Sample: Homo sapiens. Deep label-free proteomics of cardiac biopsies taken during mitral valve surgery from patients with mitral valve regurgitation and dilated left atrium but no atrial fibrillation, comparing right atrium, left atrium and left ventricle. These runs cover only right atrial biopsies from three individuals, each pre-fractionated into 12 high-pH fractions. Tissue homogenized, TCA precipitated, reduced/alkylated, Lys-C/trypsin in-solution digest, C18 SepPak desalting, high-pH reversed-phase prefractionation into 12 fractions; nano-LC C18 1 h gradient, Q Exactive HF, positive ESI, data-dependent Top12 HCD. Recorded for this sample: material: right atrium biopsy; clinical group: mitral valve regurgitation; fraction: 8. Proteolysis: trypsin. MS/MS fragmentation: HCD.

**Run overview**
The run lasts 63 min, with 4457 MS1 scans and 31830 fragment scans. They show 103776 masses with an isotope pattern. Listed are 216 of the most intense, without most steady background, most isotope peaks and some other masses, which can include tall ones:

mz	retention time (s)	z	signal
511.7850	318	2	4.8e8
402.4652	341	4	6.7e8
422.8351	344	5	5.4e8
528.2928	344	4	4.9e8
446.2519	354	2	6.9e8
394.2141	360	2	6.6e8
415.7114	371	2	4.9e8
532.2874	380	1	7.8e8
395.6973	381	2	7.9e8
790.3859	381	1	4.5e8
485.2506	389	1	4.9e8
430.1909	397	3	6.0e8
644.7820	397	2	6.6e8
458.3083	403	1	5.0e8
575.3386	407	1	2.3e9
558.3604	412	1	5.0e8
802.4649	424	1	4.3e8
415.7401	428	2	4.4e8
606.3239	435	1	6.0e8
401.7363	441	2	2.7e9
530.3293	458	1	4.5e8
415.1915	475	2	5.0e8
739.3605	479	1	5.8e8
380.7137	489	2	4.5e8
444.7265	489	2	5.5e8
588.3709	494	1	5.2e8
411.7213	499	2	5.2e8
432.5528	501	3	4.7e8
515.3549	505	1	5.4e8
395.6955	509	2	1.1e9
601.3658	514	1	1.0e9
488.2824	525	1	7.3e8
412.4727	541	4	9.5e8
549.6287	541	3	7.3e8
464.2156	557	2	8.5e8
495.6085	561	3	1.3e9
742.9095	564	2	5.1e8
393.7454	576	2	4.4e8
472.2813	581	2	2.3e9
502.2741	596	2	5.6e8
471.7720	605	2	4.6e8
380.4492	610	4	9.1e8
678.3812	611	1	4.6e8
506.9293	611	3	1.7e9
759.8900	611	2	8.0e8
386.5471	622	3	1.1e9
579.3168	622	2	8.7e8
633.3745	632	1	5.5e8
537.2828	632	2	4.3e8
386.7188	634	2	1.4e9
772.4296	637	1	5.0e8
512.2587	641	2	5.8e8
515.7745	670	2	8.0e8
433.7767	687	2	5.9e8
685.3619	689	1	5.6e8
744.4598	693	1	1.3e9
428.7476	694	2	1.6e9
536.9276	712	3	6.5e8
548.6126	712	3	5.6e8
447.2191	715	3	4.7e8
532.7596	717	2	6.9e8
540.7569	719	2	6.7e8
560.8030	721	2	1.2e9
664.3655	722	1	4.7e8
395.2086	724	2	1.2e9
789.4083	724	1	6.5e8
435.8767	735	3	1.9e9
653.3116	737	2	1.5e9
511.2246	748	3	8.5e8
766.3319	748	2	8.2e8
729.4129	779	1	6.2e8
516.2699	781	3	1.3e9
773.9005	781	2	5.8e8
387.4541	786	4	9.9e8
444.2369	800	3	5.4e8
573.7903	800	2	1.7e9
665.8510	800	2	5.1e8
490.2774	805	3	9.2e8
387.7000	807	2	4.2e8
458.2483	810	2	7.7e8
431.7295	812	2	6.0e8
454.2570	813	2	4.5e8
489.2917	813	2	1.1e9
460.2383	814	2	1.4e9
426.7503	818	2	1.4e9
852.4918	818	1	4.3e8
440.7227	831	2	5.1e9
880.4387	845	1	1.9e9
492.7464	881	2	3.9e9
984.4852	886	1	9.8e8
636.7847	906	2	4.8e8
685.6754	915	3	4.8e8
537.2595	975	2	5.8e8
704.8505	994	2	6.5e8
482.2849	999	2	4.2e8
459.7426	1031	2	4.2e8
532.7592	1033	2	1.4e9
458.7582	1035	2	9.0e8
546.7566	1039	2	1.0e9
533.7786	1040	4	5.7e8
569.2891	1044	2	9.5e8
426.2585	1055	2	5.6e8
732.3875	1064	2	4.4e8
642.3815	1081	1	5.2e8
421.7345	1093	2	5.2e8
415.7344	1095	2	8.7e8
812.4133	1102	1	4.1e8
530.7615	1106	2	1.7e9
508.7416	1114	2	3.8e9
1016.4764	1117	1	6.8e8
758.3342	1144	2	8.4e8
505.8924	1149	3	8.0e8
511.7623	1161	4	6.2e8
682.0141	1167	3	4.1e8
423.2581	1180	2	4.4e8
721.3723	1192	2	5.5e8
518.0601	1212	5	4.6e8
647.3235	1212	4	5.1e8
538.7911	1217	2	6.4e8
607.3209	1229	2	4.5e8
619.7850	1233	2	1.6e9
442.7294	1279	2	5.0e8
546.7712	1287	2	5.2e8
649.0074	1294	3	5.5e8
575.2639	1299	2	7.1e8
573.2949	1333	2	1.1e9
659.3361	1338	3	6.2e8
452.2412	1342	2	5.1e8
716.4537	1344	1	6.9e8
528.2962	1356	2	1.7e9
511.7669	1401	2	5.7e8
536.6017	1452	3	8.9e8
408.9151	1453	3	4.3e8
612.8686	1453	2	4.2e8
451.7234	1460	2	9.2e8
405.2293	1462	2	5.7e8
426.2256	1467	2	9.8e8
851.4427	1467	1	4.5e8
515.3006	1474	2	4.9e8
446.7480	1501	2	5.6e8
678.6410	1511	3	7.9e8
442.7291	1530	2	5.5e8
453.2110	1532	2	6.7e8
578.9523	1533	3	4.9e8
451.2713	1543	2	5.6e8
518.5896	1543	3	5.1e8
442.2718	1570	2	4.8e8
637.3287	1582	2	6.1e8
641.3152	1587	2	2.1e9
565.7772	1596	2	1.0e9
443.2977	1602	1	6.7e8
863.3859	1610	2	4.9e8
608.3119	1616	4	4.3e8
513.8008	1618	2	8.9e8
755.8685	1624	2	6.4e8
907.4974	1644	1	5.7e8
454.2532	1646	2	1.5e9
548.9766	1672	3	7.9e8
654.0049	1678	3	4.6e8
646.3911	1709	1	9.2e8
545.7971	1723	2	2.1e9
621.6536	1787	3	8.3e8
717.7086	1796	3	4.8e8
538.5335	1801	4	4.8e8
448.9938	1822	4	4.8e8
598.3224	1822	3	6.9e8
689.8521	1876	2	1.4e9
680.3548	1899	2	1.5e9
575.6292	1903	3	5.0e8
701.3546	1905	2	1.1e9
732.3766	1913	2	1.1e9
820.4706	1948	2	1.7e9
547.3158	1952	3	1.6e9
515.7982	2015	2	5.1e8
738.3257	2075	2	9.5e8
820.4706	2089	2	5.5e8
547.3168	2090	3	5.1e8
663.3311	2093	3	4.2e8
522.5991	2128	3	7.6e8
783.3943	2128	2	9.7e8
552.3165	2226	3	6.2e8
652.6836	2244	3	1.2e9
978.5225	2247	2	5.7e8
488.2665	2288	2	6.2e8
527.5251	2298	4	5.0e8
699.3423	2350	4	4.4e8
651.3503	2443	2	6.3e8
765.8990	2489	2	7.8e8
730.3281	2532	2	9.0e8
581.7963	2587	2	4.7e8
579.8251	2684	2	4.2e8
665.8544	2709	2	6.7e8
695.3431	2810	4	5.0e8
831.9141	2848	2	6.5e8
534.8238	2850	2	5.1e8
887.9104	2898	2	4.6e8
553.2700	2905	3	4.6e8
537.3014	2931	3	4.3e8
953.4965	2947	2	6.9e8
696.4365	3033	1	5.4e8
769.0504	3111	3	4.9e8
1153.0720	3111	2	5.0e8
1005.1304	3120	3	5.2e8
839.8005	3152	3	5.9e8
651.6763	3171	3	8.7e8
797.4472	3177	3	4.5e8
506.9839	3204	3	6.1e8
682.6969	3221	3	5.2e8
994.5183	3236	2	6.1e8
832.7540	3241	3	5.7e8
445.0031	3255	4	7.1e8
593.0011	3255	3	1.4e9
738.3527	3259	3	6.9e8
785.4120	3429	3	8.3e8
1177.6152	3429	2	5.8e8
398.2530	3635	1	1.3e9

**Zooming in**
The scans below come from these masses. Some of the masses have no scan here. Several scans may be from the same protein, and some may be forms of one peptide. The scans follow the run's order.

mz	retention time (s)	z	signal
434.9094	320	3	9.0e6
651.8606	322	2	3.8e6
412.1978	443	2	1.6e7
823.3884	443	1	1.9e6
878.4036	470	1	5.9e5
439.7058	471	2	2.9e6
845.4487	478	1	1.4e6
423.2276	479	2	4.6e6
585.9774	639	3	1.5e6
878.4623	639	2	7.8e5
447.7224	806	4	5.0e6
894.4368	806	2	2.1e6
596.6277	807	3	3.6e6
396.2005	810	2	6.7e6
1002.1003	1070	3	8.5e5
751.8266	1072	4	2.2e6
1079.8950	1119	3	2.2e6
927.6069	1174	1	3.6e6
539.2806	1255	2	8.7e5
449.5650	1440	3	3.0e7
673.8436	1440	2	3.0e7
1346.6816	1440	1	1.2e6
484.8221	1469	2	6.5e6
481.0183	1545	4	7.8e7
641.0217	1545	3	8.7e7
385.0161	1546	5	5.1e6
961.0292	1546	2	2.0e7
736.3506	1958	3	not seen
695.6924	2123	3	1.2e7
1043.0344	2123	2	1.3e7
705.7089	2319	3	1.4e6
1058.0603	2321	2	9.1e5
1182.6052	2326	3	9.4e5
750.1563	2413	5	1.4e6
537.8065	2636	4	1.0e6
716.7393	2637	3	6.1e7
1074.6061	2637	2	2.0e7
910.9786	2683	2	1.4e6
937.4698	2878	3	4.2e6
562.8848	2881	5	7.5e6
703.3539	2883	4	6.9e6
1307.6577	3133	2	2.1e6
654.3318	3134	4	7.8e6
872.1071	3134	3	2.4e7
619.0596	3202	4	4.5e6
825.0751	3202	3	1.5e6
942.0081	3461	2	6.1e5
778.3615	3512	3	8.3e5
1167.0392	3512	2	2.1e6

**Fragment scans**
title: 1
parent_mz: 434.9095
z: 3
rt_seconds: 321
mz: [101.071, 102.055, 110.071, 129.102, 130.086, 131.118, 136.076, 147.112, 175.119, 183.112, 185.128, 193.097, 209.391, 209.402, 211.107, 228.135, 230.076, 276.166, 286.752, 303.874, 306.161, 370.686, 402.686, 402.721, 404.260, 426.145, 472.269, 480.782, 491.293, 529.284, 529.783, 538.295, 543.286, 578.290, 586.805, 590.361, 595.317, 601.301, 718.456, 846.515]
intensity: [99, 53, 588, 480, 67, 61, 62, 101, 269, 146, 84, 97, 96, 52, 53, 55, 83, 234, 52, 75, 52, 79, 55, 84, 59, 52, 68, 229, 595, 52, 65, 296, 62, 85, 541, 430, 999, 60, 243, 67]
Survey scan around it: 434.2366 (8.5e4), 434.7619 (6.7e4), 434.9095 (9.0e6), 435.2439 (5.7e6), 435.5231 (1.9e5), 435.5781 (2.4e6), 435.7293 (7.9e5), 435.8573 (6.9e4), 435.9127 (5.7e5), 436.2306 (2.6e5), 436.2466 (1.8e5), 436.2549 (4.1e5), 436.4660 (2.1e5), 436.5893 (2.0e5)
Ions assigned: 175.119 (y1); 276.166 (y2); 404.260 (y3); 491.293 (y4); 590.361 (y5); 718.456 (y6); 846.515 (y7); 480.782 (y8++); 538.295 (y9++); 595.317 (y10++); 228.135 (b2); 472.269 (y8-NH3++); 529.783 (y9-NH3++); 586.805 (y10-NH3++); 211.107 (b2-NH3); 230.076 (int ND); 101.071 (Q immonium)
First choice: INDNQKVSKTR (firm, 99%)
From: Troponin T, cardiac muscle (TNNT2, P45379)

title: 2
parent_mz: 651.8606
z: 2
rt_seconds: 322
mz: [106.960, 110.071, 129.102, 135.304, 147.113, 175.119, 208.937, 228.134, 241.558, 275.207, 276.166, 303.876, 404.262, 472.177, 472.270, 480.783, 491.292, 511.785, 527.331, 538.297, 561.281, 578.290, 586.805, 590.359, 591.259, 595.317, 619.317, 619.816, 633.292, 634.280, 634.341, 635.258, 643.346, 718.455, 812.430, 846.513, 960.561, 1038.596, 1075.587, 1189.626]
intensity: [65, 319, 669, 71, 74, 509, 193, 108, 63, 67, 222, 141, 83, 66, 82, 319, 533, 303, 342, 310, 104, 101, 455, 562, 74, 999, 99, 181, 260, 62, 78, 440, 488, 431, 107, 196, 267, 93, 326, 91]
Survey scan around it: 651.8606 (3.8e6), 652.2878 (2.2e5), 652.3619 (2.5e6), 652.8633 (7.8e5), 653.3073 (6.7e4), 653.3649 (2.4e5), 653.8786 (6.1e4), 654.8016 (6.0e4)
The same neutral mass as scan 1, in a different charge state and at about the same time. Recurring here: scan 1's y3, y4, y5, y6, y7, y8++, y9++ and y10++.
Ions assigned: 175.119 (y1); 276.166 (y2); 404.262 (y3); 491.292 (y4); 590.359 (y5); 718.455 (y6); 846.513 (y7); 960.561 (y8); 480.783 (y8++); 1075.587 (y9); 538.297 (y9++); 1189.626 (y10); 595.317 (y10++); 228.134 (b2); 812.430 (b7); 472.270 (y8-NH3++); 586.805 (y10-NH3++); 643.346 (parent-NH3++); 472.177 (int NDNQ)
First choice: INDNQKVSKTR (firm, 99%)
From: Troponin T, cardiac muscle (TNNT2, P45379)

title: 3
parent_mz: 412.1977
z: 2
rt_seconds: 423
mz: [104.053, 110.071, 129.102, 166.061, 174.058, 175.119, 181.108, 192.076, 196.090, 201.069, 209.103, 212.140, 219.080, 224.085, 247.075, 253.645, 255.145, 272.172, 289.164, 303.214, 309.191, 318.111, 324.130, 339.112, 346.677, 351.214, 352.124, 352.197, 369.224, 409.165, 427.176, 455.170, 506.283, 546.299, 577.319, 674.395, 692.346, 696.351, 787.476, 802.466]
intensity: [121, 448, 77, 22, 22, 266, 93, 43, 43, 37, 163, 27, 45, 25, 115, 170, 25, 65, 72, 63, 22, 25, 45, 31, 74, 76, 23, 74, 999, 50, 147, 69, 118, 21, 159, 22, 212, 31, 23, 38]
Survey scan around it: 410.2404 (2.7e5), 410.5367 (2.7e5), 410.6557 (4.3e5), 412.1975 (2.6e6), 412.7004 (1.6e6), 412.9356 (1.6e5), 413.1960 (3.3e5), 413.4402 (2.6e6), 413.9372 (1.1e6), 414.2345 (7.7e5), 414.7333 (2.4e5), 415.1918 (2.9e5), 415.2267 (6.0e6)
Ions assigned: 175.119 (y1); 272.172 (y2); 369.224 (y3); 506.283 (y4); 253.645 (y4++); 577.319 (y5); 289.164 (y5++); 692.346 (y6); 346.677 (y6++); 247.075 (b2); 318.111 (b3); 455.170 (b4); 255.145 (y2-NH3); 351.214 (y3-H2O); 352.197 (y3-NH3); 219.080 (a2); 427.176 (a4); 181.108 (int AH-CO); 209.103 (int AH); 324.130 (int DAH); 104.053 (M immonium); 110.071 (H immonium)
First choice: MDAHPPR (firm, 99%)
From: Gelsolin (GSN, P06396)

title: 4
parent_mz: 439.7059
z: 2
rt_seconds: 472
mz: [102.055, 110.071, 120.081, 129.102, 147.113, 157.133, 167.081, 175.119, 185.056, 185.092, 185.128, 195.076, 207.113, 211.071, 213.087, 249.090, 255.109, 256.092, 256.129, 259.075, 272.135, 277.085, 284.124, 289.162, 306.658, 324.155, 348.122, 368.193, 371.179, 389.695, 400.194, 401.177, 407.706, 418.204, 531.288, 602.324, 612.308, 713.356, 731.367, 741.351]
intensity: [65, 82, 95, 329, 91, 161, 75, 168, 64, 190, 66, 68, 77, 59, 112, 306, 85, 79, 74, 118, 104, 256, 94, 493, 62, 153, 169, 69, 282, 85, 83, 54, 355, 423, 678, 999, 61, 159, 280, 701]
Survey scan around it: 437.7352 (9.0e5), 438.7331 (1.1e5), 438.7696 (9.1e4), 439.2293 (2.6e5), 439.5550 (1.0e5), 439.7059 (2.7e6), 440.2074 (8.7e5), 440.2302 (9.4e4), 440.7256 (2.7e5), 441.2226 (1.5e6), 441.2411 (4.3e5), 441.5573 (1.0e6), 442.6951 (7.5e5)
Ions assigned: 175.119 (y1); 289.162 (y2); 418.204 (y3); 531.288 (y4); 602.324 (y5); 731.367 (y6); 277.085 (b2); 348.122 (b3); 272.135 (y2-NH3); 400.194 (y3-H2O); 401.177 (y3-NH3); 713.356 (y6-H2O); 213.087 (b2-CH4SO); 259.075 (b2-H2O); 284.124 (b3-CH4SO); 249.090 (a2); 407.706 (parent-CH4SO++); 157.133 (int AL-CO); 185.128 (int AL); 102.055 (E immonium)
First choice: M[+15.9949]EALENR (firm, 99%)
From: Matrilin-2 (MATN2, O00339)

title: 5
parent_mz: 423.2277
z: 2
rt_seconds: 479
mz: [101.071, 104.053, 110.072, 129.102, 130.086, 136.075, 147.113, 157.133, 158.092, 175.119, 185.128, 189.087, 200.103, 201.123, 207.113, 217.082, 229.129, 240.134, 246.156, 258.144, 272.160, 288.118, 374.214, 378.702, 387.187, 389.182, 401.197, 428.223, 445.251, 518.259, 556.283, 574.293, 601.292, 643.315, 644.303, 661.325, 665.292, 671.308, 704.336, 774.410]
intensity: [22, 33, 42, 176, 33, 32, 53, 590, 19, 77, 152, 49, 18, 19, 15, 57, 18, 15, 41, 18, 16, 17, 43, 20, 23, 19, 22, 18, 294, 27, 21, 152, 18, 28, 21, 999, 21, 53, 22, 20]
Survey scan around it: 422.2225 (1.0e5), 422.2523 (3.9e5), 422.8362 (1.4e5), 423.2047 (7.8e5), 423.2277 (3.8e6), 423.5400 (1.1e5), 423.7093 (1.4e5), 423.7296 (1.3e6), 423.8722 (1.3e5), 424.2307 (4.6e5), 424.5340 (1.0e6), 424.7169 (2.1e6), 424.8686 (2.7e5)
Ions assigned: 175.119 (y1); 246.156 (y2); 374.214 (y3); 445.251 (y4); 574.293 (y5); 661.325 (y6); 774.410 (y7); 185.128 (b2); 272.160 (b3); 158.092 (y1-NH3); 229.129 (y2-NH3); 428.223 (y4-NH3); 556.283 (y5-H2O); 643.315 (y6-H2O); 644.303 (y6-NH3); 378.702 (y7-H2O++); 157.133 (a2); 189.087 (int SE-CO); 200.103 (int AQ); 201.123 (int LS); 217.082 (int SE); 288.118 (int SEA); 101.071 (Q immonium)
First choice: ALSEAQAR (firm, 99%)
From: Serine/threonine-protein kinase N2 (PKN2, Q16513)

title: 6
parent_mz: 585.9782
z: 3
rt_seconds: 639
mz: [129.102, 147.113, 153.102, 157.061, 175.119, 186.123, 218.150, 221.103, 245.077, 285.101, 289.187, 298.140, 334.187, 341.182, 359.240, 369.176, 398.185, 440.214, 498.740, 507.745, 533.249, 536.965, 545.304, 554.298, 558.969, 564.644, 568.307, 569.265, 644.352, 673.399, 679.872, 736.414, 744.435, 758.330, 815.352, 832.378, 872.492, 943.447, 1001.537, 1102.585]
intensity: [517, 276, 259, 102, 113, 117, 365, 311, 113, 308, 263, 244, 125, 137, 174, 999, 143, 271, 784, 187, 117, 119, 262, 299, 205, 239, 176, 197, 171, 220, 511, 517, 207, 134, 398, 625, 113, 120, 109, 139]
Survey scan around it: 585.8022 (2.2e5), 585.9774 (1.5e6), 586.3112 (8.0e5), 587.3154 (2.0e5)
Ions assigned: 175.119 (y1); 359.240 (y3); 545.304 (y5); 673.399 (y6); 744.435 (y7); 872.492 (y8); 1001.537 (y9); 1102.585 (y10); 644.352 (y12++); 679.872 (y13++); 736.414 (y14++); 536.965 (y15+++); 285.101 (b2); 398.185 (b3); 221.103 (b2-CH4SO); 334.187 (b3-CH4SO); 564.644 (parent-CH4SO+++)
First choice: M[+15.9949]HLAGKTEQAKADLAR (firm, 99%)
From: 28 kDa heat- and acid-stable phosphoprotein (PDAP1, Q13442)

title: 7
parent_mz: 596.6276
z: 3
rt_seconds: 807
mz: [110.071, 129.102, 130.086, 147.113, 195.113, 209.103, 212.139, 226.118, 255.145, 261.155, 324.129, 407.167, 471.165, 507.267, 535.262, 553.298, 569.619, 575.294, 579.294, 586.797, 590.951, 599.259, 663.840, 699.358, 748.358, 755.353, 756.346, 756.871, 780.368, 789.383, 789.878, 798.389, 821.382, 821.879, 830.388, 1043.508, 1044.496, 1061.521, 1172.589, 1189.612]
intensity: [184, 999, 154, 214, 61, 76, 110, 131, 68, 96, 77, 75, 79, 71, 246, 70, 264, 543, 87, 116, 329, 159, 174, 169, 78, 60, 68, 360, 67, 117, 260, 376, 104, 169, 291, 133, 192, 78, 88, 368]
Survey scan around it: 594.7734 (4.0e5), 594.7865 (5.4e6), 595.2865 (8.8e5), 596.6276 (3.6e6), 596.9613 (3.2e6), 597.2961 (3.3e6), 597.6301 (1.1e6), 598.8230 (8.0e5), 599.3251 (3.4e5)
Ions assigned: 147.113 (y1); 261.155 (y2); 1189.612 (y10); 663.840 (y11++); 699.358 (y12++); 756.871 (y13++); 830.388 (y14++); 599.259 (b5); 821.382 (b14++); 129.102 (y1-H2O); 130.086 (y1-NH3); 1172.589 (y10-NH3); 586.797 (y10-NH3++); 748.358 (y13-NH3++); 798.389 (y14-CH4SO++); 821.879 (y14-NH3++); 212.139 (b2-CH4SO); 535.262 (b5-CH4SO); 755.353 (b13-H2O++); 575.294 (parent-CH4SO+++); 590.951 (parent-NH3+++); 195.113 (int PP); 209.103 (int AH); 324.129 (int DAH); 471.165 (int M[+15.9949]DAH); 110.071 (H immonium)
First choice: KM[+15.9949]DAHPPRLFAC[+57.0215]SNK (firm, 99%)
From: Gelsolin (GSN, P06396)

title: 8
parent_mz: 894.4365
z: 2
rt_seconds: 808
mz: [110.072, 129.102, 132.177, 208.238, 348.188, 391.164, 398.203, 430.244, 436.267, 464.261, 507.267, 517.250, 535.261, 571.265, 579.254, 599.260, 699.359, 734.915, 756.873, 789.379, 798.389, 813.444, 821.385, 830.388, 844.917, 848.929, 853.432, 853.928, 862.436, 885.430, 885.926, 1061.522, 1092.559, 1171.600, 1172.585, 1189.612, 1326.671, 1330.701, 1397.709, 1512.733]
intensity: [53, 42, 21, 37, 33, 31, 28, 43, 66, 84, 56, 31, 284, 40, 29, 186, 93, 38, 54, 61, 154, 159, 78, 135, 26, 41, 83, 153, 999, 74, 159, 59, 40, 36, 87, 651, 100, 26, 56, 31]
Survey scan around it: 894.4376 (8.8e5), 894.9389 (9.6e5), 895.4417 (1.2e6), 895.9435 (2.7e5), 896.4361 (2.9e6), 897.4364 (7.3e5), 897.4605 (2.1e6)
The same neutral mass as scan 7, at another charge and at about the same time. Recurring here: scan 7's b5, b14++, y10, y12++, y13++ and y14++.
Ions assigned: 348.188 (y3); 579.254 (y5); 1092.559 (y9); 1189.612 (y10); 1326.671 (y11); 1397.709 (y12); 699.359 (y12++); 1512.733 (y13); 756.873 (y13++); 830.388 (y14++); 391.164 (b3); 599.260 (b5); 821.385 (b14++); 129.102 (y1-H2O); 1171.600 (y10-H2O); 1172.585 (y10-NH3); 798.389 (y14-CH4SO++); 398.203 (b4-CH4SO); 535.261 (b5-CH4SO); 571.265 (a5); 862.436 (parent-CH4SO++); 885.430 (parent-H2O++); 885.926 (parent-NH3++); 110.072 (H immonium)
First choice: KM[+15.9949]DAHPPRLFAC[+57.0215]SNK (firm, 99%)
From: Gelsolin (GSN, P06396)

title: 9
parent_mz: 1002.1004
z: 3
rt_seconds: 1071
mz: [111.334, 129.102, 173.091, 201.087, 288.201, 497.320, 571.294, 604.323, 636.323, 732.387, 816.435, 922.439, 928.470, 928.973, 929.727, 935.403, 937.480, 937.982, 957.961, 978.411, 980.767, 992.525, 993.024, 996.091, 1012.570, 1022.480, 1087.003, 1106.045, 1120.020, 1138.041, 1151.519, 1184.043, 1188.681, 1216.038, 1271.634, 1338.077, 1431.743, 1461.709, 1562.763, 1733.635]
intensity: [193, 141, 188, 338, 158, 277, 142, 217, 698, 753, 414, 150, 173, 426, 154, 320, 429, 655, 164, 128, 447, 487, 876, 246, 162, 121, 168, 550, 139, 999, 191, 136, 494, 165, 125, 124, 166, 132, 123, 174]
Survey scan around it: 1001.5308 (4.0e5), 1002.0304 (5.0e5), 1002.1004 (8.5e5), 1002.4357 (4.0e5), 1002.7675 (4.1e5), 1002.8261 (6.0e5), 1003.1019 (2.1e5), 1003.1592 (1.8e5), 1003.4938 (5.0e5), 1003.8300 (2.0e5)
Ions assigned: 497.320 (y4); 1271.634 (y11); 636.323 (y11++); 922.439 (y16++); 957.961 (y17++); 1022.480 (y18++); 1087.003 (y19++); 1151.519 (y20++); 1216.038 (y21++); 1338.077 (y23++); 935.403 (y24+++); 978.411 (y25+++); 201.087 (b2); 1733.635 (b15); 604.323 (y11-CH4SO++); 1184.043 (y21-CH4SO++); 173.091 (a2); 980.767 (parent-CH4SO+++); 996.091 (parent-H2O+++)
First choice: AEEDEEEEEAKEAEDGPM[+15.9949]EESKPKPR (good, 90%)
From: Troponin T, cardiac muscle (TNNT2, P45379)

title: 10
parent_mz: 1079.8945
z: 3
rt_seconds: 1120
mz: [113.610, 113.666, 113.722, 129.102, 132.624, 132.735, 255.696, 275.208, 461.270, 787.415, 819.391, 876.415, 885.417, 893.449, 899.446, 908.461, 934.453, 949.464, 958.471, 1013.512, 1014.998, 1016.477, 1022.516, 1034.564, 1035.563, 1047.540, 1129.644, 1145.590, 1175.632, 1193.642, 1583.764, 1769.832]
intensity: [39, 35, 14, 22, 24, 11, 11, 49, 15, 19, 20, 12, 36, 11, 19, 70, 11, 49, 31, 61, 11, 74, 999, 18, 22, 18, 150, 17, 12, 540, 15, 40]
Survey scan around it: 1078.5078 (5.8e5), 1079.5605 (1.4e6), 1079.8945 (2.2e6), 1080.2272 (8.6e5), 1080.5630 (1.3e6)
Ions assigned: -
First choice: no reliable match

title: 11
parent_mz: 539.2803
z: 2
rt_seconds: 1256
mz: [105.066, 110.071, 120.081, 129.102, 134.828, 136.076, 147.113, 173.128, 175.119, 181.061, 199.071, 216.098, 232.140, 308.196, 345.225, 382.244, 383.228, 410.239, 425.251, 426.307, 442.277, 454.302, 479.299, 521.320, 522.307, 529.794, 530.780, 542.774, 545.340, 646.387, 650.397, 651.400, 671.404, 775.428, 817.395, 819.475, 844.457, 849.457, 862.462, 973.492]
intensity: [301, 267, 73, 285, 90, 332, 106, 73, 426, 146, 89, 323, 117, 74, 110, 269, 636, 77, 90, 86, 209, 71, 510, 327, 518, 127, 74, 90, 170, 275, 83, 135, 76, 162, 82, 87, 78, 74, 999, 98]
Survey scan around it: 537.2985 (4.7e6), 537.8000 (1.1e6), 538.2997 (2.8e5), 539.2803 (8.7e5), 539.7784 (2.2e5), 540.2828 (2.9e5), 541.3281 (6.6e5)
Ions assigned: 175.119 (y1); 232.140 (y2); 345.225 (y3); 545.340 (y5); 646.387 (y6); 775.428 (y7); 862.462 (y8); 216.098 (b2); 844.457 (y8-H2O); 973.492 (y9-NH3); 199.071 (b2-NH3)
First choice: SQSETSLLGR (firm, 99%)
From: Dapper homolog 3 (DACT3, Q96B18)

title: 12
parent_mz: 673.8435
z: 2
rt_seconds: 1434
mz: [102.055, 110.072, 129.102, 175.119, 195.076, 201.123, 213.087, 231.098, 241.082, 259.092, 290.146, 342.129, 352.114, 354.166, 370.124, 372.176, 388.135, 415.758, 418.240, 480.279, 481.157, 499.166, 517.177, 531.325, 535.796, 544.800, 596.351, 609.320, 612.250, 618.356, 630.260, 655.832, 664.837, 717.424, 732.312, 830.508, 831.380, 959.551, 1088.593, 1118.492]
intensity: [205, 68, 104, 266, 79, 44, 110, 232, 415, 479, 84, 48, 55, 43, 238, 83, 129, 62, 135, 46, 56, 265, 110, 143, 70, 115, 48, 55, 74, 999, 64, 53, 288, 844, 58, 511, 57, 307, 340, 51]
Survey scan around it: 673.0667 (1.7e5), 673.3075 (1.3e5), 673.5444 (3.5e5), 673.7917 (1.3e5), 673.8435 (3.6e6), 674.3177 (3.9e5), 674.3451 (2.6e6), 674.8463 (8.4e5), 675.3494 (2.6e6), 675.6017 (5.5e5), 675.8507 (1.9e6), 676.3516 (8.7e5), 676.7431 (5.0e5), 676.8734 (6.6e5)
Ions assigned: 175.119 (y1); 290.146 (y2); 418.240 (y3); 531.325 (y4); 618.356 (y5); 717.424 (y6); 830.508 (y7); 415.758 (y7++); 959.551 (y8); 480.279 (y8++); 1088.593 (y9); 544.800 (y9++); 609.320 (y10++); 259.092 (b2); 388.135 (b3); 517.177 (b4); 630.260 (b5); 535.796 (y9-H2O++); 241.082 (b2-H2O); 370.124 (b3-H2O); 499.166 (b4-H2O); 612.250 (b5-H2O); 102.055 (a1); 231.098 (a2); 664.837 (parent-H2O++); 201.123 (int SL); 354.166 (int EEL-H2O); 372.176 (int EEL)
First choice: EEEELVSLKDR (firm, 99%)
From: Troponin T, cardiac muscle (TNNT2, P45379)

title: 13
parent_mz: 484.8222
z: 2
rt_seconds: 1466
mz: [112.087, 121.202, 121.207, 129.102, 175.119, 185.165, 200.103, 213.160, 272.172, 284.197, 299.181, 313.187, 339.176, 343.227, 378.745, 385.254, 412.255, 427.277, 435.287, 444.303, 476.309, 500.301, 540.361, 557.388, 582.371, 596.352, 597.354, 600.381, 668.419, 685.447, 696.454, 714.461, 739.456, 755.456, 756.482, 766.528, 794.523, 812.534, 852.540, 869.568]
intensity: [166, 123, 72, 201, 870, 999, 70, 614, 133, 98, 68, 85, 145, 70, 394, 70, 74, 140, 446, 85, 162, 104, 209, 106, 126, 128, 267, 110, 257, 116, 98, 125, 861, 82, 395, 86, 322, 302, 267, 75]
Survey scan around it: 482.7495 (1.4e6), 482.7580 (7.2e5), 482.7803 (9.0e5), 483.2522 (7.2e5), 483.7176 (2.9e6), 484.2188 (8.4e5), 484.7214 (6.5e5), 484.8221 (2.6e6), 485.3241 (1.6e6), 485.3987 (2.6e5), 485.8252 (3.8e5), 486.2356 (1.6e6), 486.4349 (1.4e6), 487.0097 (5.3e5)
Ions assigned: 175.119 (y1); 444.303 (y3); 557.388 (y4); 685.447 (y5); 343.227 (y5++); 756.482 (y6); 378.745 (y6++); 869.568 (y7); 435.287 (y7++); 213.160 (b2); 284.197 (b3); 412.255 (b4); 794.523 (b7); 427.277 (y3-NH3); 540.361 (y4-NH3); 668.419 (y5-NH3); 739.456 (y6-NH3); 852.540 (y7-NH3); 185.165 (a2); 766.528 (a7); 476.309 (parent-NH3++); 200.103 (int AQ); 313.187 (int LAQ); 112.087 (R-NH3 immonium)
First choice: VLAQLLRR (firm, 99%)
From: Complement component C1q receptor (CD93, Q9NPY3)

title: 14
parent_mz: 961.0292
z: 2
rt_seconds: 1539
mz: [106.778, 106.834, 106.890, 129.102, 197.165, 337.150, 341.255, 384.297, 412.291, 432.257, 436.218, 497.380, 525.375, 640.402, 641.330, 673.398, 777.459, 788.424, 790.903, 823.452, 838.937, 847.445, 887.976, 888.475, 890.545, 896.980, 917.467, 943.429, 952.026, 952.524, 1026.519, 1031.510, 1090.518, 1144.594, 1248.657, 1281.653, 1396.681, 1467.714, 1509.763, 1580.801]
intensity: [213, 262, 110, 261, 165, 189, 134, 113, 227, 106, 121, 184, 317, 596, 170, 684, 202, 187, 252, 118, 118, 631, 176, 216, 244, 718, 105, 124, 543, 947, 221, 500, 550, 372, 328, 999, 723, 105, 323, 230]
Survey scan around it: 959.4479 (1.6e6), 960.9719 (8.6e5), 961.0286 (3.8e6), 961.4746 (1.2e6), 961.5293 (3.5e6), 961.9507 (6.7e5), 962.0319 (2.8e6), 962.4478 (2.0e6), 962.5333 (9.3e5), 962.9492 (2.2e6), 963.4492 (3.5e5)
Ions assigned: 432.257 (y3); 673.398 (y5); 788.424 (y6); 917.467 (y7); 1031.510 (y8); 1144.594 (y9); 1281.653 (y10); 641.330 (y10++); 1396.681 (y11); 1509.763 (y12); 1580.801 (y13); 790.903 (y13++); 847.445 (y14++); 896.980 (y15++); 341.255 (b3); 412.291 (b4); 525.375 (b5); 640.402 (b6); 777.459 (b7); 890.545 (b8); 1248.657 (b11); 823.452 (b14++); 887.976 (b15++); 129.102 (y1-H2O); 838.937 (y14-NH3++); 888.475 (y15-NH3++); 384.297 (a4); 497.380 (a5); 952.026 (parent-H2O++); 952.524 (parent-H2O++ 13C)
First choice: KVLAIDHLNEDQLREK (firm, 99%)
From: Troponin T, cardiac muscle (TNNT2, P45379)

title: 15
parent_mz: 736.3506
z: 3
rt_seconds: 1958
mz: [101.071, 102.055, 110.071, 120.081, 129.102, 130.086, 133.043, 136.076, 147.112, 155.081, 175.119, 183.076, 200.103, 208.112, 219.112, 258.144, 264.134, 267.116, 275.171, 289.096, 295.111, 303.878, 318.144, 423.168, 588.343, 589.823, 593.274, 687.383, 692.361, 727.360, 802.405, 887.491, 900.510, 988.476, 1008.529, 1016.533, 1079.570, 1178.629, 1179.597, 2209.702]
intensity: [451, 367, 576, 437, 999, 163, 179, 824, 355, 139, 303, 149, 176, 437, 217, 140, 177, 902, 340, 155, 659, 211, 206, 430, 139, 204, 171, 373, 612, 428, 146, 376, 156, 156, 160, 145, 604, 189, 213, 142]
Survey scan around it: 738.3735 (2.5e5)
Ions assigned: -
First choice: no peptide assigned

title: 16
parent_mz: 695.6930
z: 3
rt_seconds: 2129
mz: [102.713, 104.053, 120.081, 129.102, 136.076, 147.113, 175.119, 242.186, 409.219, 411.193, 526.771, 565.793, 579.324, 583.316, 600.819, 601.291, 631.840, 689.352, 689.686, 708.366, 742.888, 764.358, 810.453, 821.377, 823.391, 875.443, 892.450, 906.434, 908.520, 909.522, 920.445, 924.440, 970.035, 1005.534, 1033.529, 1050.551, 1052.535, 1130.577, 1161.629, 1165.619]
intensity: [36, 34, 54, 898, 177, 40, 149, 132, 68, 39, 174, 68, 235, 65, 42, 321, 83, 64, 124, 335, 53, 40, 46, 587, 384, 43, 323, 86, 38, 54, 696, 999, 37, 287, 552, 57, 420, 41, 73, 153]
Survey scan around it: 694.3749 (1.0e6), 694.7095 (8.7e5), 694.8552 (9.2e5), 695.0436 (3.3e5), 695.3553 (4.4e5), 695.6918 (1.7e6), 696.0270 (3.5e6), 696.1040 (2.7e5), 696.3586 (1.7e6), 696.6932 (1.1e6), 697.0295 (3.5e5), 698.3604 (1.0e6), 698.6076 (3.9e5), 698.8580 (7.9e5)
Ions assigned: 175.119 (y1); 409.219 (y3); 579.324 (y5); 708.366 (y6); 823.391 (y7); 924.440 (y8); 1052.535 (y9); 526.771 (y9++); 1165.619 (y10); 583.316 (y10++); 742.888 (y13++); 601.291 (b5); 764.358 (b6); 821.377 (b7); 411.193 (b7++); 920.445 (b8); 1033.529 (b9); 1161.629 (b10); 631.840 (b11++); 689.352 (b12++); 906.434 (y8-H2O); 892.450 (a8); 1005.534 (a9); 689.686 (parent-H2O+++); 242.186 (int LK); 136.076 (Y immonium)
First choice: RLSEDYGVLKTDEGIAYR (firm, 99%)
From: Peroxiredoxin-2 (PRDX2, P32119)

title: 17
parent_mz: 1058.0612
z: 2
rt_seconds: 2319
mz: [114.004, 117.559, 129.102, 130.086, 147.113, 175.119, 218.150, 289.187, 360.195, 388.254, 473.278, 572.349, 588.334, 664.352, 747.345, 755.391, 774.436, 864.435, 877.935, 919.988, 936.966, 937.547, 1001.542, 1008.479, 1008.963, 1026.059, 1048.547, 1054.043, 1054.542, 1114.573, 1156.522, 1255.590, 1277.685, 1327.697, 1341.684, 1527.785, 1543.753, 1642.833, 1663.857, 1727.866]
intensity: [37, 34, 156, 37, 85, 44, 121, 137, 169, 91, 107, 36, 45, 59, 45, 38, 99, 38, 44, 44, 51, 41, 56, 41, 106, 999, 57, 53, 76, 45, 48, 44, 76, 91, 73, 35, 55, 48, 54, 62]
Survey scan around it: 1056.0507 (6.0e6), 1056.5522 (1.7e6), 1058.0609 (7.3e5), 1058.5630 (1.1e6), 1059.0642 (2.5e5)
Ions assigned: 147.113 (y1); 218.150 (y2); 289.187 (y3); 388.254 (y4); 588.334 (y6); 774.436 (y8); 1114.573 (y11); 1327.697 (y13); 664.352 (y13++); 1642.833 (y16); 360.195 (b3); 473.278 (b4); 572.349 (b5); 1001.542 (b9); 1341.684 (b12); 1527.785 (b14); 1727.866 (b16); 864.435 (b16++); 129.102 (y1-H2O); 130.086 (y1-NH3); 937.547 (b9-CH4SO); 1277.685 (b12-CH4SO); 755.391 (b14-H2O++); 1663.857 (b16-CH4SO); 1026.059 (parent-CH4SO++)
First choice: VIM[+15.9949]IVTDGRPQDSVAEVAAK (firm, 99%)
From: Matrilin-2 (MATN2, O00339)

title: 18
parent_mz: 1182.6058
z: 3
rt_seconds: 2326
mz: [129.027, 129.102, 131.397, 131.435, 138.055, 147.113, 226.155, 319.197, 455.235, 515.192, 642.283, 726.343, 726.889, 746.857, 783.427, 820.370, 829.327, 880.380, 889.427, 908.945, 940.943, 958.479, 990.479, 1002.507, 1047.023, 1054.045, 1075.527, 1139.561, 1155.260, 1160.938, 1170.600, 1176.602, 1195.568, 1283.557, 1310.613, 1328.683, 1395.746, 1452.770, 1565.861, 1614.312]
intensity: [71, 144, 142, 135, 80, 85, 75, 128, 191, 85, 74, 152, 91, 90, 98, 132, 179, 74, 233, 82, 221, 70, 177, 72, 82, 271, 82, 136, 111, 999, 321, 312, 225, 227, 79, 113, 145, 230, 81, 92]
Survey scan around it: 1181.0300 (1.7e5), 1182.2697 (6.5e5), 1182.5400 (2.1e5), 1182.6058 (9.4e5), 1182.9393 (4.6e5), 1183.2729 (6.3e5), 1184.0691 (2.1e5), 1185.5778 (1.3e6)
Ions assigned: 147.113 (y1); 319.197 (y3); 889.427 (y9); 1002.507 (y10); 1170.600 (y12); 1395.746 (y14); 1452.770 (y15); 726.889 (y15++); 1565.861 (y16); 783.427 (y16++); 1195.568 (b11); 746.857 (b14++); 820.370 (b15++); 940.943 (b17++); 990.479 (b18++); 1047.023 (b19++); 1075.527 (b20++); 1328.683 (b25++); 129.102 (y1-H2O); 1054.045 (y21-NH3++); 1160.938 (parent-CH4SO+++); 1176.602 (parent-NH3+++); 226.155 (int PK)
First choice: ARVHVSEEGTEPEAM[+15.9949]LQVLGPKPALPAGTEDTAK via the M+1 peak (good, 90%)
From: Gelsolin (GSN, P06396)

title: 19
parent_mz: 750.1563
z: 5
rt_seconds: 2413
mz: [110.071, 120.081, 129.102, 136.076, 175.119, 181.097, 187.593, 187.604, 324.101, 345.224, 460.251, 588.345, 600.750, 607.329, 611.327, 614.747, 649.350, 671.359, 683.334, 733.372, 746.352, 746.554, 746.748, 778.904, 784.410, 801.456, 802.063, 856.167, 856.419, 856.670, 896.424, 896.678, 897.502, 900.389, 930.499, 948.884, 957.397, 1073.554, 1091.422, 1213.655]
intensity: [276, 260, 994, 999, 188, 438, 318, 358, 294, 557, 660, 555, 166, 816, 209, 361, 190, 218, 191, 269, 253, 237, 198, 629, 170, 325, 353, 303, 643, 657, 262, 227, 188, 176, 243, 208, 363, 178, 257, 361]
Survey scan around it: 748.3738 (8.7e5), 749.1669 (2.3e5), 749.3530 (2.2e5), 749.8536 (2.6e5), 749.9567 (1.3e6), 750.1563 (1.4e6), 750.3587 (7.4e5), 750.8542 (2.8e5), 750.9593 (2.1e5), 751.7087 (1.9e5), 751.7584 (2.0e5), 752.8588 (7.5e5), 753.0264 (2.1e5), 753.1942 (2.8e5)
Ions assigned: 175.119 (y1); 345.224 (y3); 460.251 (y4); 588.345 (y5); 801.456 (y7); 930.499 (y8); 1213.655 (y11); 607.329 (y11++); 671.359 (y13++); 778.904 (y16++); 611.327 (y18+++); 802.063 (y23+++); 324.101 (b2); 1091.422 (b8); 614.747 (b9++); 957.397 (b15++); 948.884 (b15-NH3++); 746.352 (parent-NH3^5); 110.071 (H immonium); 120.081 (F immonium); 136.076 (Y immonium); 746.554 (parent-NH3^5 13C); 746.748 (parent-NH3^5 13C2)
First choice: YC[+57.0215]C[+57.0215]EHLLDHITNNQDFKGSAGAPSVENVKN[+0.9840]GIR via the M+2 peak (fair, 80%)
From: Protein phosphatase 1A (PPM1A, P35813), if the peptide is right

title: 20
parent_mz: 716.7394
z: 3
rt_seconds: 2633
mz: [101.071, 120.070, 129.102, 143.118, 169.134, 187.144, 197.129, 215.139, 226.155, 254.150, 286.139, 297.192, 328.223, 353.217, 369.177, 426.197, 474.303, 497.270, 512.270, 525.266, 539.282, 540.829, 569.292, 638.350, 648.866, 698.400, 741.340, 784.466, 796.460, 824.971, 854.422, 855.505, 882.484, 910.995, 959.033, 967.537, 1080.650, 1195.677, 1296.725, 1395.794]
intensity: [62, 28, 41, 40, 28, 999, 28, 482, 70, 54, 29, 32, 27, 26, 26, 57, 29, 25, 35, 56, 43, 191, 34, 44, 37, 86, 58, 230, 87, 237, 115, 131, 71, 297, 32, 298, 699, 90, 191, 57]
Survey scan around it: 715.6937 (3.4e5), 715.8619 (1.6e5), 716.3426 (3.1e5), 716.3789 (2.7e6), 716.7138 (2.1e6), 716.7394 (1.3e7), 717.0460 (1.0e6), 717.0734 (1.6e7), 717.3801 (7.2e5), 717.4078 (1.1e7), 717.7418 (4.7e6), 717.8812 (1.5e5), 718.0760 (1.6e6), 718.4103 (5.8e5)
Ions assigned: 474.303 (y4); 784.466 (y7); 855.505 (y8); 1080.650 (y10); 540.829 (y10++); 1195.677 (y11); 1296.725 (y12); 648.866 (y12++); 1395.794 (y13); 698.400 (y13++); 796.460 (y15++); 824.971 (y16++); 882.484 (y17++); 910.995 (y18++); 967.537 (y19++); 215.139 (b2); 328.223 (b3); 959.033 (y19-NH3++); 197.129 (b2-H2O); 539.282 (b6-H2O); 638.350 (b13-H2O++); 187.144 (a2); 226.155 (int PK); 254.150 (int GPV); 286.139 (int LGD); 297.192 (int PKA); 353.217 (int GPVV); 369.177 (int DGPV); 512.270 (int PVVTD)
First choice: TLLGDGPVVTDPKAPNVVVTR (firm, 99%)
From: Rho GDP-dissociation inhibitor 2 (ARHGDIB, P52566)

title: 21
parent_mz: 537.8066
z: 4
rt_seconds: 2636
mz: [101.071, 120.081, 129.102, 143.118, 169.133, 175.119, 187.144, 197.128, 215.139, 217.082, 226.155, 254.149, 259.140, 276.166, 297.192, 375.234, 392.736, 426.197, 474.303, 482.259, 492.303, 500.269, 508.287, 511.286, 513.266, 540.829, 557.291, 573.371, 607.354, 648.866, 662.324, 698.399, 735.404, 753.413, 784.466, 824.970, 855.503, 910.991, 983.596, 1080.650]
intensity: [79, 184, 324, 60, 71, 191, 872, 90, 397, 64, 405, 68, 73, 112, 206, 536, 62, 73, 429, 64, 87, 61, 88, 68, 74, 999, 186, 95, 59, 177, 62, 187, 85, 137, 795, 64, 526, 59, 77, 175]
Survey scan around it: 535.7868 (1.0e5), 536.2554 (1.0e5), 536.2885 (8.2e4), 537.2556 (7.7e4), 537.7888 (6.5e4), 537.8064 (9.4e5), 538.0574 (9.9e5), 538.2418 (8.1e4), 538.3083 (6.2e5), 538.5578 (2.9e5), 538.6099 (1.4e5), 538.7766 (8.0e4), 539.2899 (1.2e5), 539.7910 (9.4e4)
Same neutral mass as scan 20, in a different charge state and at about the same time. Shared peaks include scan 20's y7, y8, y10, y10++, y12++, y13++, y16++ and y18++.
Ions assigned: 175.119 (y1); 276.166 (y2); 375.234 (y3); 474.303 (y4); 573.371 (y5); 784.466 (y7); 392.736 (y7++); 855.503 (y8); 983.596 (y9); 492.303 (y9++); 1080.650 (y10); 540.829 (y10++); 648.866 (y12++); 698.399 (y13++); 824.970 (y16++); 910.991 (y18++); 215.139 (b2); 500.269 (b5); 557.291 (b6); 753.413 (b8); 259.140 (y2-NH3); 197.128 (b2-H2O); 482.259 (b5-H2O); 735.404 (b8-H2O); 187.144 (a2); 217.082 (int TD); 226.155 (int PK); 254.149 (int GPV); 297.192 (int PKA); 508.287 (int PKAPN); 607.354 (int PKAPNV)
First choice: TLLGDGPVVTDPKAPNVVVTR (firm, 99%)
From: Rho GDP-dissociation inhibitor 2 (ARHGDIB, P52566)

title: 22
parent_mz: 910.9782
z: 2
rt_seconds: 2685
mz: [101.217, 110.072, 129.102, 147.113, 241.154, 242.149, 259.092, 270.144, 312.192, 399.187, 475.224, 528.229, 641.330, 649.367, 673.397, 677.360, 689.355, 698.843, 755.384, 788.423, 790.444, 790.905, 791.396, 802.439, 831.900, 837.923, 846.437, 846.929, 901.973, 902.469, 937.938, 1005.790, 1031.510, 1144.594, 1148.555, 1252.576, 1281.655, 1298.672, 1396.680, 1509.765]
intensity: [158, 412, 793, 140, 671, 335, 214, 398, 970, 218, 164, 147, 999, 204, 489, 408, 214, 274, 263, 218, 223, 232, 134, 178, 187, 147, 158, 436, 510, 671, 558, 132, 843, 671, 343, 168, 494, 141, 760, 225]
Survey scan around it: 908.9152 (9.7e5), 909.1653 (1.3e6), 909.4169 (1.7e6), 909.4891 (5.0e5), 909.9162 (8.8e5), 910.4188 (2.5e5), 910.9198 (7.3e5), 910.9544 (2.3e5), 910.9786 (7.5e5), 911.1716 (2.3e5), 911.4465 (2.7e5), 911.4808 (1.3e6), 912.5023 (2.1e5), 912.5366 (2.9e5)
Compared with scan 14, this peptide measures about 100.10 Da lighter. Recurring here: that scan's y6, y8, y9, y10, y10++, y11, y12 and y13++. Moved by the same mass: scan 14's b3 to 241.154 (b2 here), b4 to 312.192 (b3 here), b7 to 677.360 (b6 here), b8 to 790.444 (b7 here), b11 to 1148.555 (b10 here).
Ions assigned: 147.113 (y1); 673.397 (y5); 788.423 (y6); 1031.510 (y8); 1144.594 (y9); 1281.655 (y10); 641.330 (y10++); 1396.680 (y11); 698.843 (y11++); 1509.765 (y12); 755.384 (y12++); 790.905 (y13++); 241.154 (b2); 312.192 (b3); 677.360 (b6); 790.444 (b7); 1148.555 (b10); 837.923 (b14++); 129.102 (y1-H2O); 649.367 (a6); 901.973 (parent-H2O++); 902.469 (parent-NH3++); 242.149 (int QL); 110.072 (H immonium)
First choice: [+27.9949]-VLAIDHLNEDQLREK (fair, 80%)
From: Troponin T, cardiac muscle (TNNT2, P45379), if the peptide is right

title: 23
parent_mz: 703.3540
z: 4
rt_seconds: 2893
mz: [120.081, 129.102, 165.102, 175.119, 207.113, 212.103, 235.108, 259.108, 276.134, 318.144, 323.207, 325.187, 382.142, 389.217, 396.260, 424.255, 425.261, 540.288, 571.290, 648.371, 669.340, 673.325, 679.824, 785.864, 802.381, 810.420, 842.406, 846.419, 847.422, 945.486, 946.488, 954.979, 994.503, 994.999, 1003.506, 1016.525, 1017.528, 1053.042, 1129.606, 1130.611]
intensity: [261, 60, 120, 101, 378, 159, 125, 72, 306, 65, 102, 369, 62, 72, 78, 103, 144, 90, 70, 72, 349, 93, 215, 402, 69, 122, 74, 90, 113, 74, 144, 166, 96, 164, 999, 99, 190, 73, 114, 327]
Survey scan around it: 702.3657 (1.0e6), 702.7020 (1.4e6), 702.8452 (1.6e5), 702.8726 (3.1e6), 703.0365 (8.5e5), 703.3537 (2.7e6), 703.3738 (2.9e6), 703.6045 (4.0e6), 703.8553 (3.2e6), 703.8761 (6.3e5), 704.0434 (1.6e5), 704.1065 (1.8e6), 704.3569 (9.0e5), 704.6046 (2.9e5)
Ions assigned: 175.119 (y1); 425.261 (y3); 540.288 (y4); 802.381 (y6); 679.824 (y11++); 785.864 (y13++); 842.406 (y14++); 954.979 (y16++); 1003.506 (y17++); 669.340 (y17+++); 1053.042 (y18++); 810.420 (y21+++); 235.108 (b2); 382.142 (b3); 994.503 (y17-H2O++); 994.999 (y17-NH3++); 318.144 (b3-CH4SO); 207.113 (a2); 212.103 (int PN); 323.207 (int PPK); 325.187 (int PNL); 424.255 (int PNLV); 648.371 (int PPKIPD); 120.081 (F immonium)
First choice: SFM[+15.9949]PNLVPPKIPDGERVDFDDIHR (firm, 99%)
From: Troponin T, cardiac muscle (TNNT2, P45379)

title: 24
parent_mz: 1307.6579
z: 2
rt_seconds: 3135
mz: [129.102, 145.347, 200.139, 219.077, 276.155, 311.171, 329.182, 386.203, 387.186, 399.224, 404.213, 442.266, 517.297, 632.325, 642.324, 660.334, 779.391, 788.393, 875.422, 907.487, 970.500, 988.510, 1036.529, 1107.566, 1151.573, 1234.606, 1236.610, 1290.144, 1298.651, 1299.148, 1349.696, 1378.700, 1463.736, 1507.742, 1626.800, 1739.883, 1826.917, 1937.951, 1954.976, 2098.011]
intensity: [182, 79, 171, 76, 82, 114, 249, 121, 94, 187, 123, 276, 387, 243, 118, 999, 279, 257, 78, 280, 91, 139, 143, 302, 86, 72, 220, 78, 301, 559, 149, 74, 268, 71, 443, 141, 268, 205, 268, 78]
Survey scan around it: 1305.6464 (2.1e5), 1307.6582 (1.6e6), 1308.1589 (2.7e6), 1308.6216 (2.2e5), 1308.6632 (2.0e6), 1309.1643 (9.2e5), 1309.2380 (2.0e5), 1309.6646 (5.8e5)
Ions assigned: 276.155 (y2); 404.213 (y3); 517.297 (y4); 632.325 (y5); 779.391 (y6); 907.487 (y7); 1036.529 (y8); 1107.566 (y9); 1236.610 (y10); 1349.696 (y11); 1463.736 (y12); 1626.800 (y13); 1739.883 (y14); 1826.917 (y15); 1954.976 (y16); 200.139 (b2); 329.182 (b3); 442.266 (b4); 660.334 (b5); 788.393 (b6); 875.422 (b7); 988.510 (b8); 1151.573 (b9); 1378.700 (b11); 1507.742 (b12); 2098.011 (b17); 1234.606 (b20++); 129.102 (y1-H2O); 386.203 (y3-H2O); 387.186 (y3-NH3); 1937.951 (y16-NH3); 311.171 (b3-H2O); 642.324 (b5-H2O); 970.500 (b8-H2O); 1298.651 (parent-H2O++); 1299.148 (parent-NH3++)
First choice: AKELW[+31.9898]QSIYNLEAEKFDLQEK (good, 90%)
From: Troponin T, cardiac muscle (TNNT2, P45379)

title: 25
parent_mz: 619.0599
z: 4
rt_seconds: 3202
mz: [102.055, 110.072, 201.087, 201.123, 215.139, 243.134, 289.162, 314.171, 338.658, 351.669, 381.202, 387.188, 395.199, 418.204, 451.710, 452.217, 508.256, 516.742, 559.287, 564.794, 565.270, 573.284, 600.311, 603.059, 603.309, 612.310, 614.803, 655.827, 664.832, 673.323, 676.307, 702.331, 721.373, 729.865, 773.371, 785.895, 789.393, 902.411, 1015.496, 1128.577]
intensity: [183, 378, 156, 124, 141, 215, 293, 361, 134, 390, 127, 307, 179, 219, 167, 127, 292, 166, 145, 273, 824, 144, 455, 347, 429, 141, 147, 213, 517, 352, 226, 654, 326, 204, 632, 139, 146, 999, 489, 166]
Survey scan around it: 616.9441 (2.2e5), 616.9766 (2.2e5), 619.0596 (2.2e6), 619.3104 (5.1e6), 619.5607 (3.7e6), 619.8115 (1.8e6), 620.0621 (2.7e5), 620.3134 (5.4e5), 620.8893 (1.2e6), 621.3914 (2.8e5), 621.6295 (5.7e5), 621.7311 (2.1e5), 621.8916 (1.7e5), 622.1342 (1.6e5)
Ions assigned: 289.162 (y2); 418.204 (y3); 565.270 (y4); 702.331 (y5); 351.669 (y5++); 773.371 (y6); 387.188 (y6++); 902.411 (y7); 451.710 (y7++); 1015.496 (y8); 508.256 (y8++); 1128.577 (y9); 564.794 (y9++); 600.311 (y10++); 664.832 (y11++); 721.373 (y12++); 785.895 (y13++); 676.307 (b5); 338.658 (b5++); 789.393 (b6); 395.199 (b6++); 452.217 (b7++); 516.742 (b8++); 573.284 (b9++); 673.323 (b11++); 729.865 (b12++); 655.827 (y11-H2O++); 612.310 (b5-CH4SO); 603.059 (parent-CH4SO++++); 614.803 (parent-NH3++++); 201.087 (int Q[+0.9840]A); 215.139 (int EL-CO); 243.134 (int EL); 314.171 (int LQ[+0.9840]A); 102.055 (E immonium); 110.072 (H immonium); 603.309 (parent-CH4SO++++ 13C)
First choice: RM[+15.9949]EKDLNELQ[+0.9840]ALIEAHFENR (firm, 99%)
From: Troponin T, cardiac muscle (TNNT2, P45379)

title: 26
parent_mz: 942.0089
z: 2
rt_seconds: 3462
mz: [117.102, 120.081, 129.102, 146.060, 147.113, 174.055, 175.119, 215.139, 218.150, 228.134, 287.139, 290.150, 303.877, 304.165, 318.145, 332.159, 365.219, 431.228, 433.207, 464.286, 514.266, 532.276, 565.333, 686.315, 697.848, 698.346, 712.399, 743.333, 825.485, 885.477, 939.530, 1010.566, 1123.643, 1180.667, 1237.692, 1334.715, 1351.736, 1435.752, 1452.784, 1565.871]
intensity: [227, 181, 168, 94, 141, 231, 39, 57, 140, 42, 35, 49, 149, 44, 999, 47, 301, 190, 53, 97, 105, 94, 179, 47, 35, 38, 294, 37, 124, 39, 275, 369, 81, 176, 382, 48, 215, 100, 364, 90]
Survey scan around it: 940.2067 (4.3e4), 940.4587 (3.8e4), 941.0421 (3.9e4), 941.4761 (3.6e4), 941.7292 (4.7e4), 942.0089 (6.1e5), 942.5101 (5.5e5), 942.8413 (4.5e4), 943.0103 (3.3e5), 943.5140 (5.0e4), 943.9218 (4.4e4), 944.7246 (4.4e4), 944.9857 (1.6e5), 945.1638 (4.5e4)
Ions assigned: 147.113 (y1); 218.150 (y2); 365.219 (y3); 464.286 (y4); 565.333 (y5); 712.399 (y6); 825.485 (y7); 939.530 (y8); 1010.566 (y9); 1123.643 (y10); 1180.667 (y11); 1237.692 (y12); 1351.736 (y13); 1452.784 (y14); 1565.871 (y15); 318.145 (b2); 431.228 (b3); 532.276 (b4); 129.102 (y1-H2O); 1334.715 (y13-NH3); 1435.752 (y14-NH3); 514.266 (b4-H2O); 686.315 (b6-NH3); 743.333 (b7-NH3); 290.150 (a2); 215.139 (int IT); 228.134 (int NI); 304.165 (int W[+31.9898]I-CO); 332.159 (int W[+31.9898]I); 433.207 (int W[+31.9898]IT); 120.081 (F immonium)
First choice: VW[+31.9898]ITNGGLANIFTVFAK (good, 90%)
From: Complex I assembly factor ACAD9, mitochondrial (ACAD9, Q9H845)

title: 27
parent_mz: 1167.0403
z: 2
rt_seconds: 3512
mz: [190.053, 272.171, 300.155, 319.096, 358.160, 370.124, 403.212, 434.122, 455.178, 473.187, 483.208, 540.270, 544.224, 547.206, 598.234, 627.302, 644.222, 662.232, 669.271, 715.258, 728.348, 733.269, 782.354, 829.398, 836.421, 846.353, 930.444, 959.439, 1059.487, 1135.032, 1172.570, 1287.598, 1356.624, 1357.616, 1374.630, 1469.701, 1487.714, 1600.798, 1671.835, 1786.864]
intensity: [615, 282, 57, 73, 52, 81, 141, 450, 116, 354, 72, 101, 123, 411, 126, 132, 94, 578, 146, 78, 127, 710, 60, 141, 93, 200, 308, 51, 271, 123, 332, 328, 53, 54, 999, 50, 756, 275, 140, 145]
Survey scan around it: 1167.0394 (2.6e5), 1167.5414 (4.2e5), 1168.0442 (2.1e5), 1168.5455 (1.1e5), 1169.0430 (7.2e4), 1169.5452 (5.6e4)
Ions assigned: 272.171 (y2); 403.212 (y3); 540.270 (y4); 627.302 (y5); 728.348 (y6); 829.398 (y7); 930.444 (y8); 1059.487 (y9); 1172.570 (y10); 1287.598 (y11); 1374.630 (y12); 1487.714 (y13); 1600.798 (y14); 1671.835 (y15); 836.421 (y15++); 1786.864 (y16); 190.053 (b1); 319.096 (b2); 434.122 (b3); 547.206 (b4); 662.232 (b5); 733.269 (b6); 846.353 (b7); 959.439 (b8); 1356.624 (y12-H2O); 1469.701 (y13-H2O); 370.124 (b3-CH4SO); 483.208 (b4-CH4SO); 598.234 (b5-CH4SO); 644.222 (b5-H2O); 669.271 (b6-CH4SO); 715.258 (b6-H2O); 782.354 (b7-CH4SO); 1135.032 (parent-CH4SO++); 300.155 (int LDA); 358.160 (int EDL); 473.187 (int EDLD); 1357.616 (y12-H2O 13C)
First choice: [+42.0106]-M[+15.9949]EDLDALLSDLETTTSHMPR (firm, 99%)
From: Transforming growth factor beta-1-induced transcript 1 protein (TGFB1I1, O43294)

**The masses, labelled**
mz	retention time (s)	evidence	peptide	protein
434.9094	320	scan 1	INDNQKVSKTR	TNNT2
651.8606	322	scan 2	INDNQKVSKTR	TNNT2
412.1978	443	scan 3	MDAHPPR	GSN
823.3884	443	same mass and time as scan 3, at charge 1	MDAHPPR	GSN
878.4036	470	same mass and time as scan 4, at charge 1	M[+15.9949]EALENR	MATN2
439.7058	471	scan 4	M[+15.9949]EALENR	MATN2
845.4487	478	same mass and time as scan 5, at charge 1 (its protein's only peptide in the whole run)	ALSEAQAR	PKN2 (rests on one peptide)
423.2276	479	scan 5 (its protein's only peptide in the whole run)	ALSEAQAR	PKN2 (rests on one peptide)
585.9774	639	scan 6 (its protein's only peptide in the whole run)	M[+15.9949]HLAGKTEQAKADLAR	PDAP1 (rests on one peptide)
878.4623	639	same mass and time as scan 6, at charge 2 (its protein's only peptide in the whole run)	M[+15.9949]HLAGKTEQAKADLAR	PDAP1 (rests on one peptide)
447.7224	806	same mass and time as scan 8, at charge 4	KM[+15.9949]DAHPPRLFAC[+57.0215]SNK	GSN
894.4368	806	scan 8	KM[+15.9949]DAHPPRLFAC[+57.0215]SNK	GSN
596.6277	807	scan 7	KM[+15.9949]DAHPPRLFAC[+57.0215]SNK	GSN
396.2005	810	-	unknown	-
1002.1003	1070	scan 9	AEEDEEEEEAKEAEDGPM[+15.9949]EESKPKPR	TNNT2
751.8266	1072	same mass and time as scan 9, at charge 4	AEEDEEEEEAKEAEDGPM[+15.9949]EESKPKPR	TNNT2
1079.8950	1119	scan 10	unknown	-
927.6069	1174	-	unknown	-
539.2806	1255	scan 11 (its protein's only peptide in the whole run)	SQSETSLLGR	DACT3 (rests on one peptide)
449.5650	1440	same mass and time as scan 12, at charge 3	EEEELVSLKDR	TNNT2
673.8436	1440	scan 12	EEEELVSLKDR	TNNT2
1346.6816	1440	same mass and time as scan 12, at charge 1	EEEELVSLKDR	TNNT2
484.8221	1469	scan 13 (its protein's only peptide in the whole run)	VLAQLLRR	CD93 (rests on one peptide)
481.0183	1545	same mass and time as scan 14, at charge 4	KVLAIDHLNEDQLREK	TNNT2
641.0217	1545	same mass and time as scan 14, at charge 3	KVLAIDHLNEDQLREK	TNNT2
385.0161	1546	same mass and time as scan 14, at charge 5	KVLAIDHLNEDQLREK	TNNT2
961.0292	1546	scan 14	KVLAIDHLNEDQLREK	TNNT2
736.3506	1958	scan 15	unknown	-
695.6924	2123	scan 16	RLSEDYGVLKTDEGIAYR	PRDX2
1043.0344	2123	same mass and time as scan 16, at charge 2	RLSEDYGVLKTDEGIAYR	PRDX2
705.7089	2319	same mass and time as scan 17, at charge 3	VIM[+15.9949]IVTDGRPQDSVAEVAAK	MATN2
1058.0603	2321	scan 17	VIM[+15.9949]IVTDGRPQDSVAEVAAK	MATN2
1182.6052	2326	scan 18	ARVHVSEEGTEPEAM[+15.9949]LQVLGPKPALPAGTEDTAK via the M+1 peak	GSN
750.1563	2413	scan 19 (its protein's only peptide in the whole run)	YC[+57.0215]C[+57.0215]EHLLDHITNNQDFKGSAGAPSVENVKN[+0.9840]GIR via the M+2 peak (uncertain)	PPM1A, if the peptide is right (rests on one peptide)
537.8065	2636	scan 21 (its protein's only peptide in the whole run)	TLLGDGPVVTDPKAPNVVVTR	ARHGDIB (rests on one peptide)
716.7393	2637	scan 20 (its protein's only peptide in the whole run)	TLLGDGPVVTDPKAPNVVVTR	ARHGDIB (rests on one peptide)
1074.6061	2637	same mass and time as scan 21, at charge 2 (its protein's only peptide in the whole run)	TLLGDGPVVTDPKAPNVVVTR	ARHGDIB (rests on one peptide)
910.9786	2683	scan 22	[+27.9949]-VLAIDHLNEDQLREK (uncertain)	TNNT2, if the peptide is right
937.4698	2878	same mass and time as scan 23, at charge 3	SFM[+15.9949]PNLVPPKIPDGERVDFDDIHR	TNNT2
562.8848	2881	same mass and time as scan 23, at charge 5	SFM[+15.9949]PNLVPPKIPDGERVDFDDIHR	TNNT2
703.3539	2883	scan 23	SFM[+15.9949]PNLVPPKIPDGERVDFDDIHR	TNNT2
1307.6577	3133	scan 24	AKELW[+31.9898]QSIYNLEAEKFDLQEK	TNNT2
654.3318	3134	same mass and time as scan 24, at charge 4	AKELW[+31.9898]QSIYNLEAEKFDLQEK	TNNT2
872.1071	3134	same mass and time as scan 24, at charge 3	AKELW[+31.9898]QSIYNLEAEKFDLQEK	TNNT2
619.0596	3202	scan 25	RM[+15.9949]EKDLNELQ[+0.9840]ALIEAHFENR	TNNT2
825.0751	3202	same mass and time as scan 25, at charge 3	RM[+15.9949]EKDLNELQ[+0.9840]ALIEAHFENR	TNNT2
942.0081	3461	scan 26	VW[+31.9898]ITNGGLANIFTVFAK	ACAD9
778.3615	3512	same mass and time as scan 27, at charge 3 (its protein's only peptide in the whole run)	[+42.0106]-M[+15.9949]EDLDALLSDLETTTSHMPR	TGFB1I1 (rests on one peptide)
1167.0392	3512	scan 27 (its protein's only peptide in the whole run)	[+42.0106]-M[+15.9949]EDLDALLSDLETTTSHMPR	TGFB1I1 (rests on one peptide)

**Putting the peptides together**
- Scans 1, 2, 9, 12, 14, 23, 24 and 25: 7 peptides of Troponin T, cardiac muscle (TNNT2, P45379). These scans cover residues 53-102, 104-123, 126-136, 227-263 and 278-288 of its 298 residues. Scan 22 may belong here too.
- Scans 3, 7, 8 and 18: 3 peptides of Gelsolin (GSN, P06396). These scans cover residues 256-289 and 661-675 of its 782 residues.
- Scans 4 and 17: 2 peptides of Matrilin-2 (MATN2, O00339). These scans cover residues 164-183 and 946-952 of its 956 residues.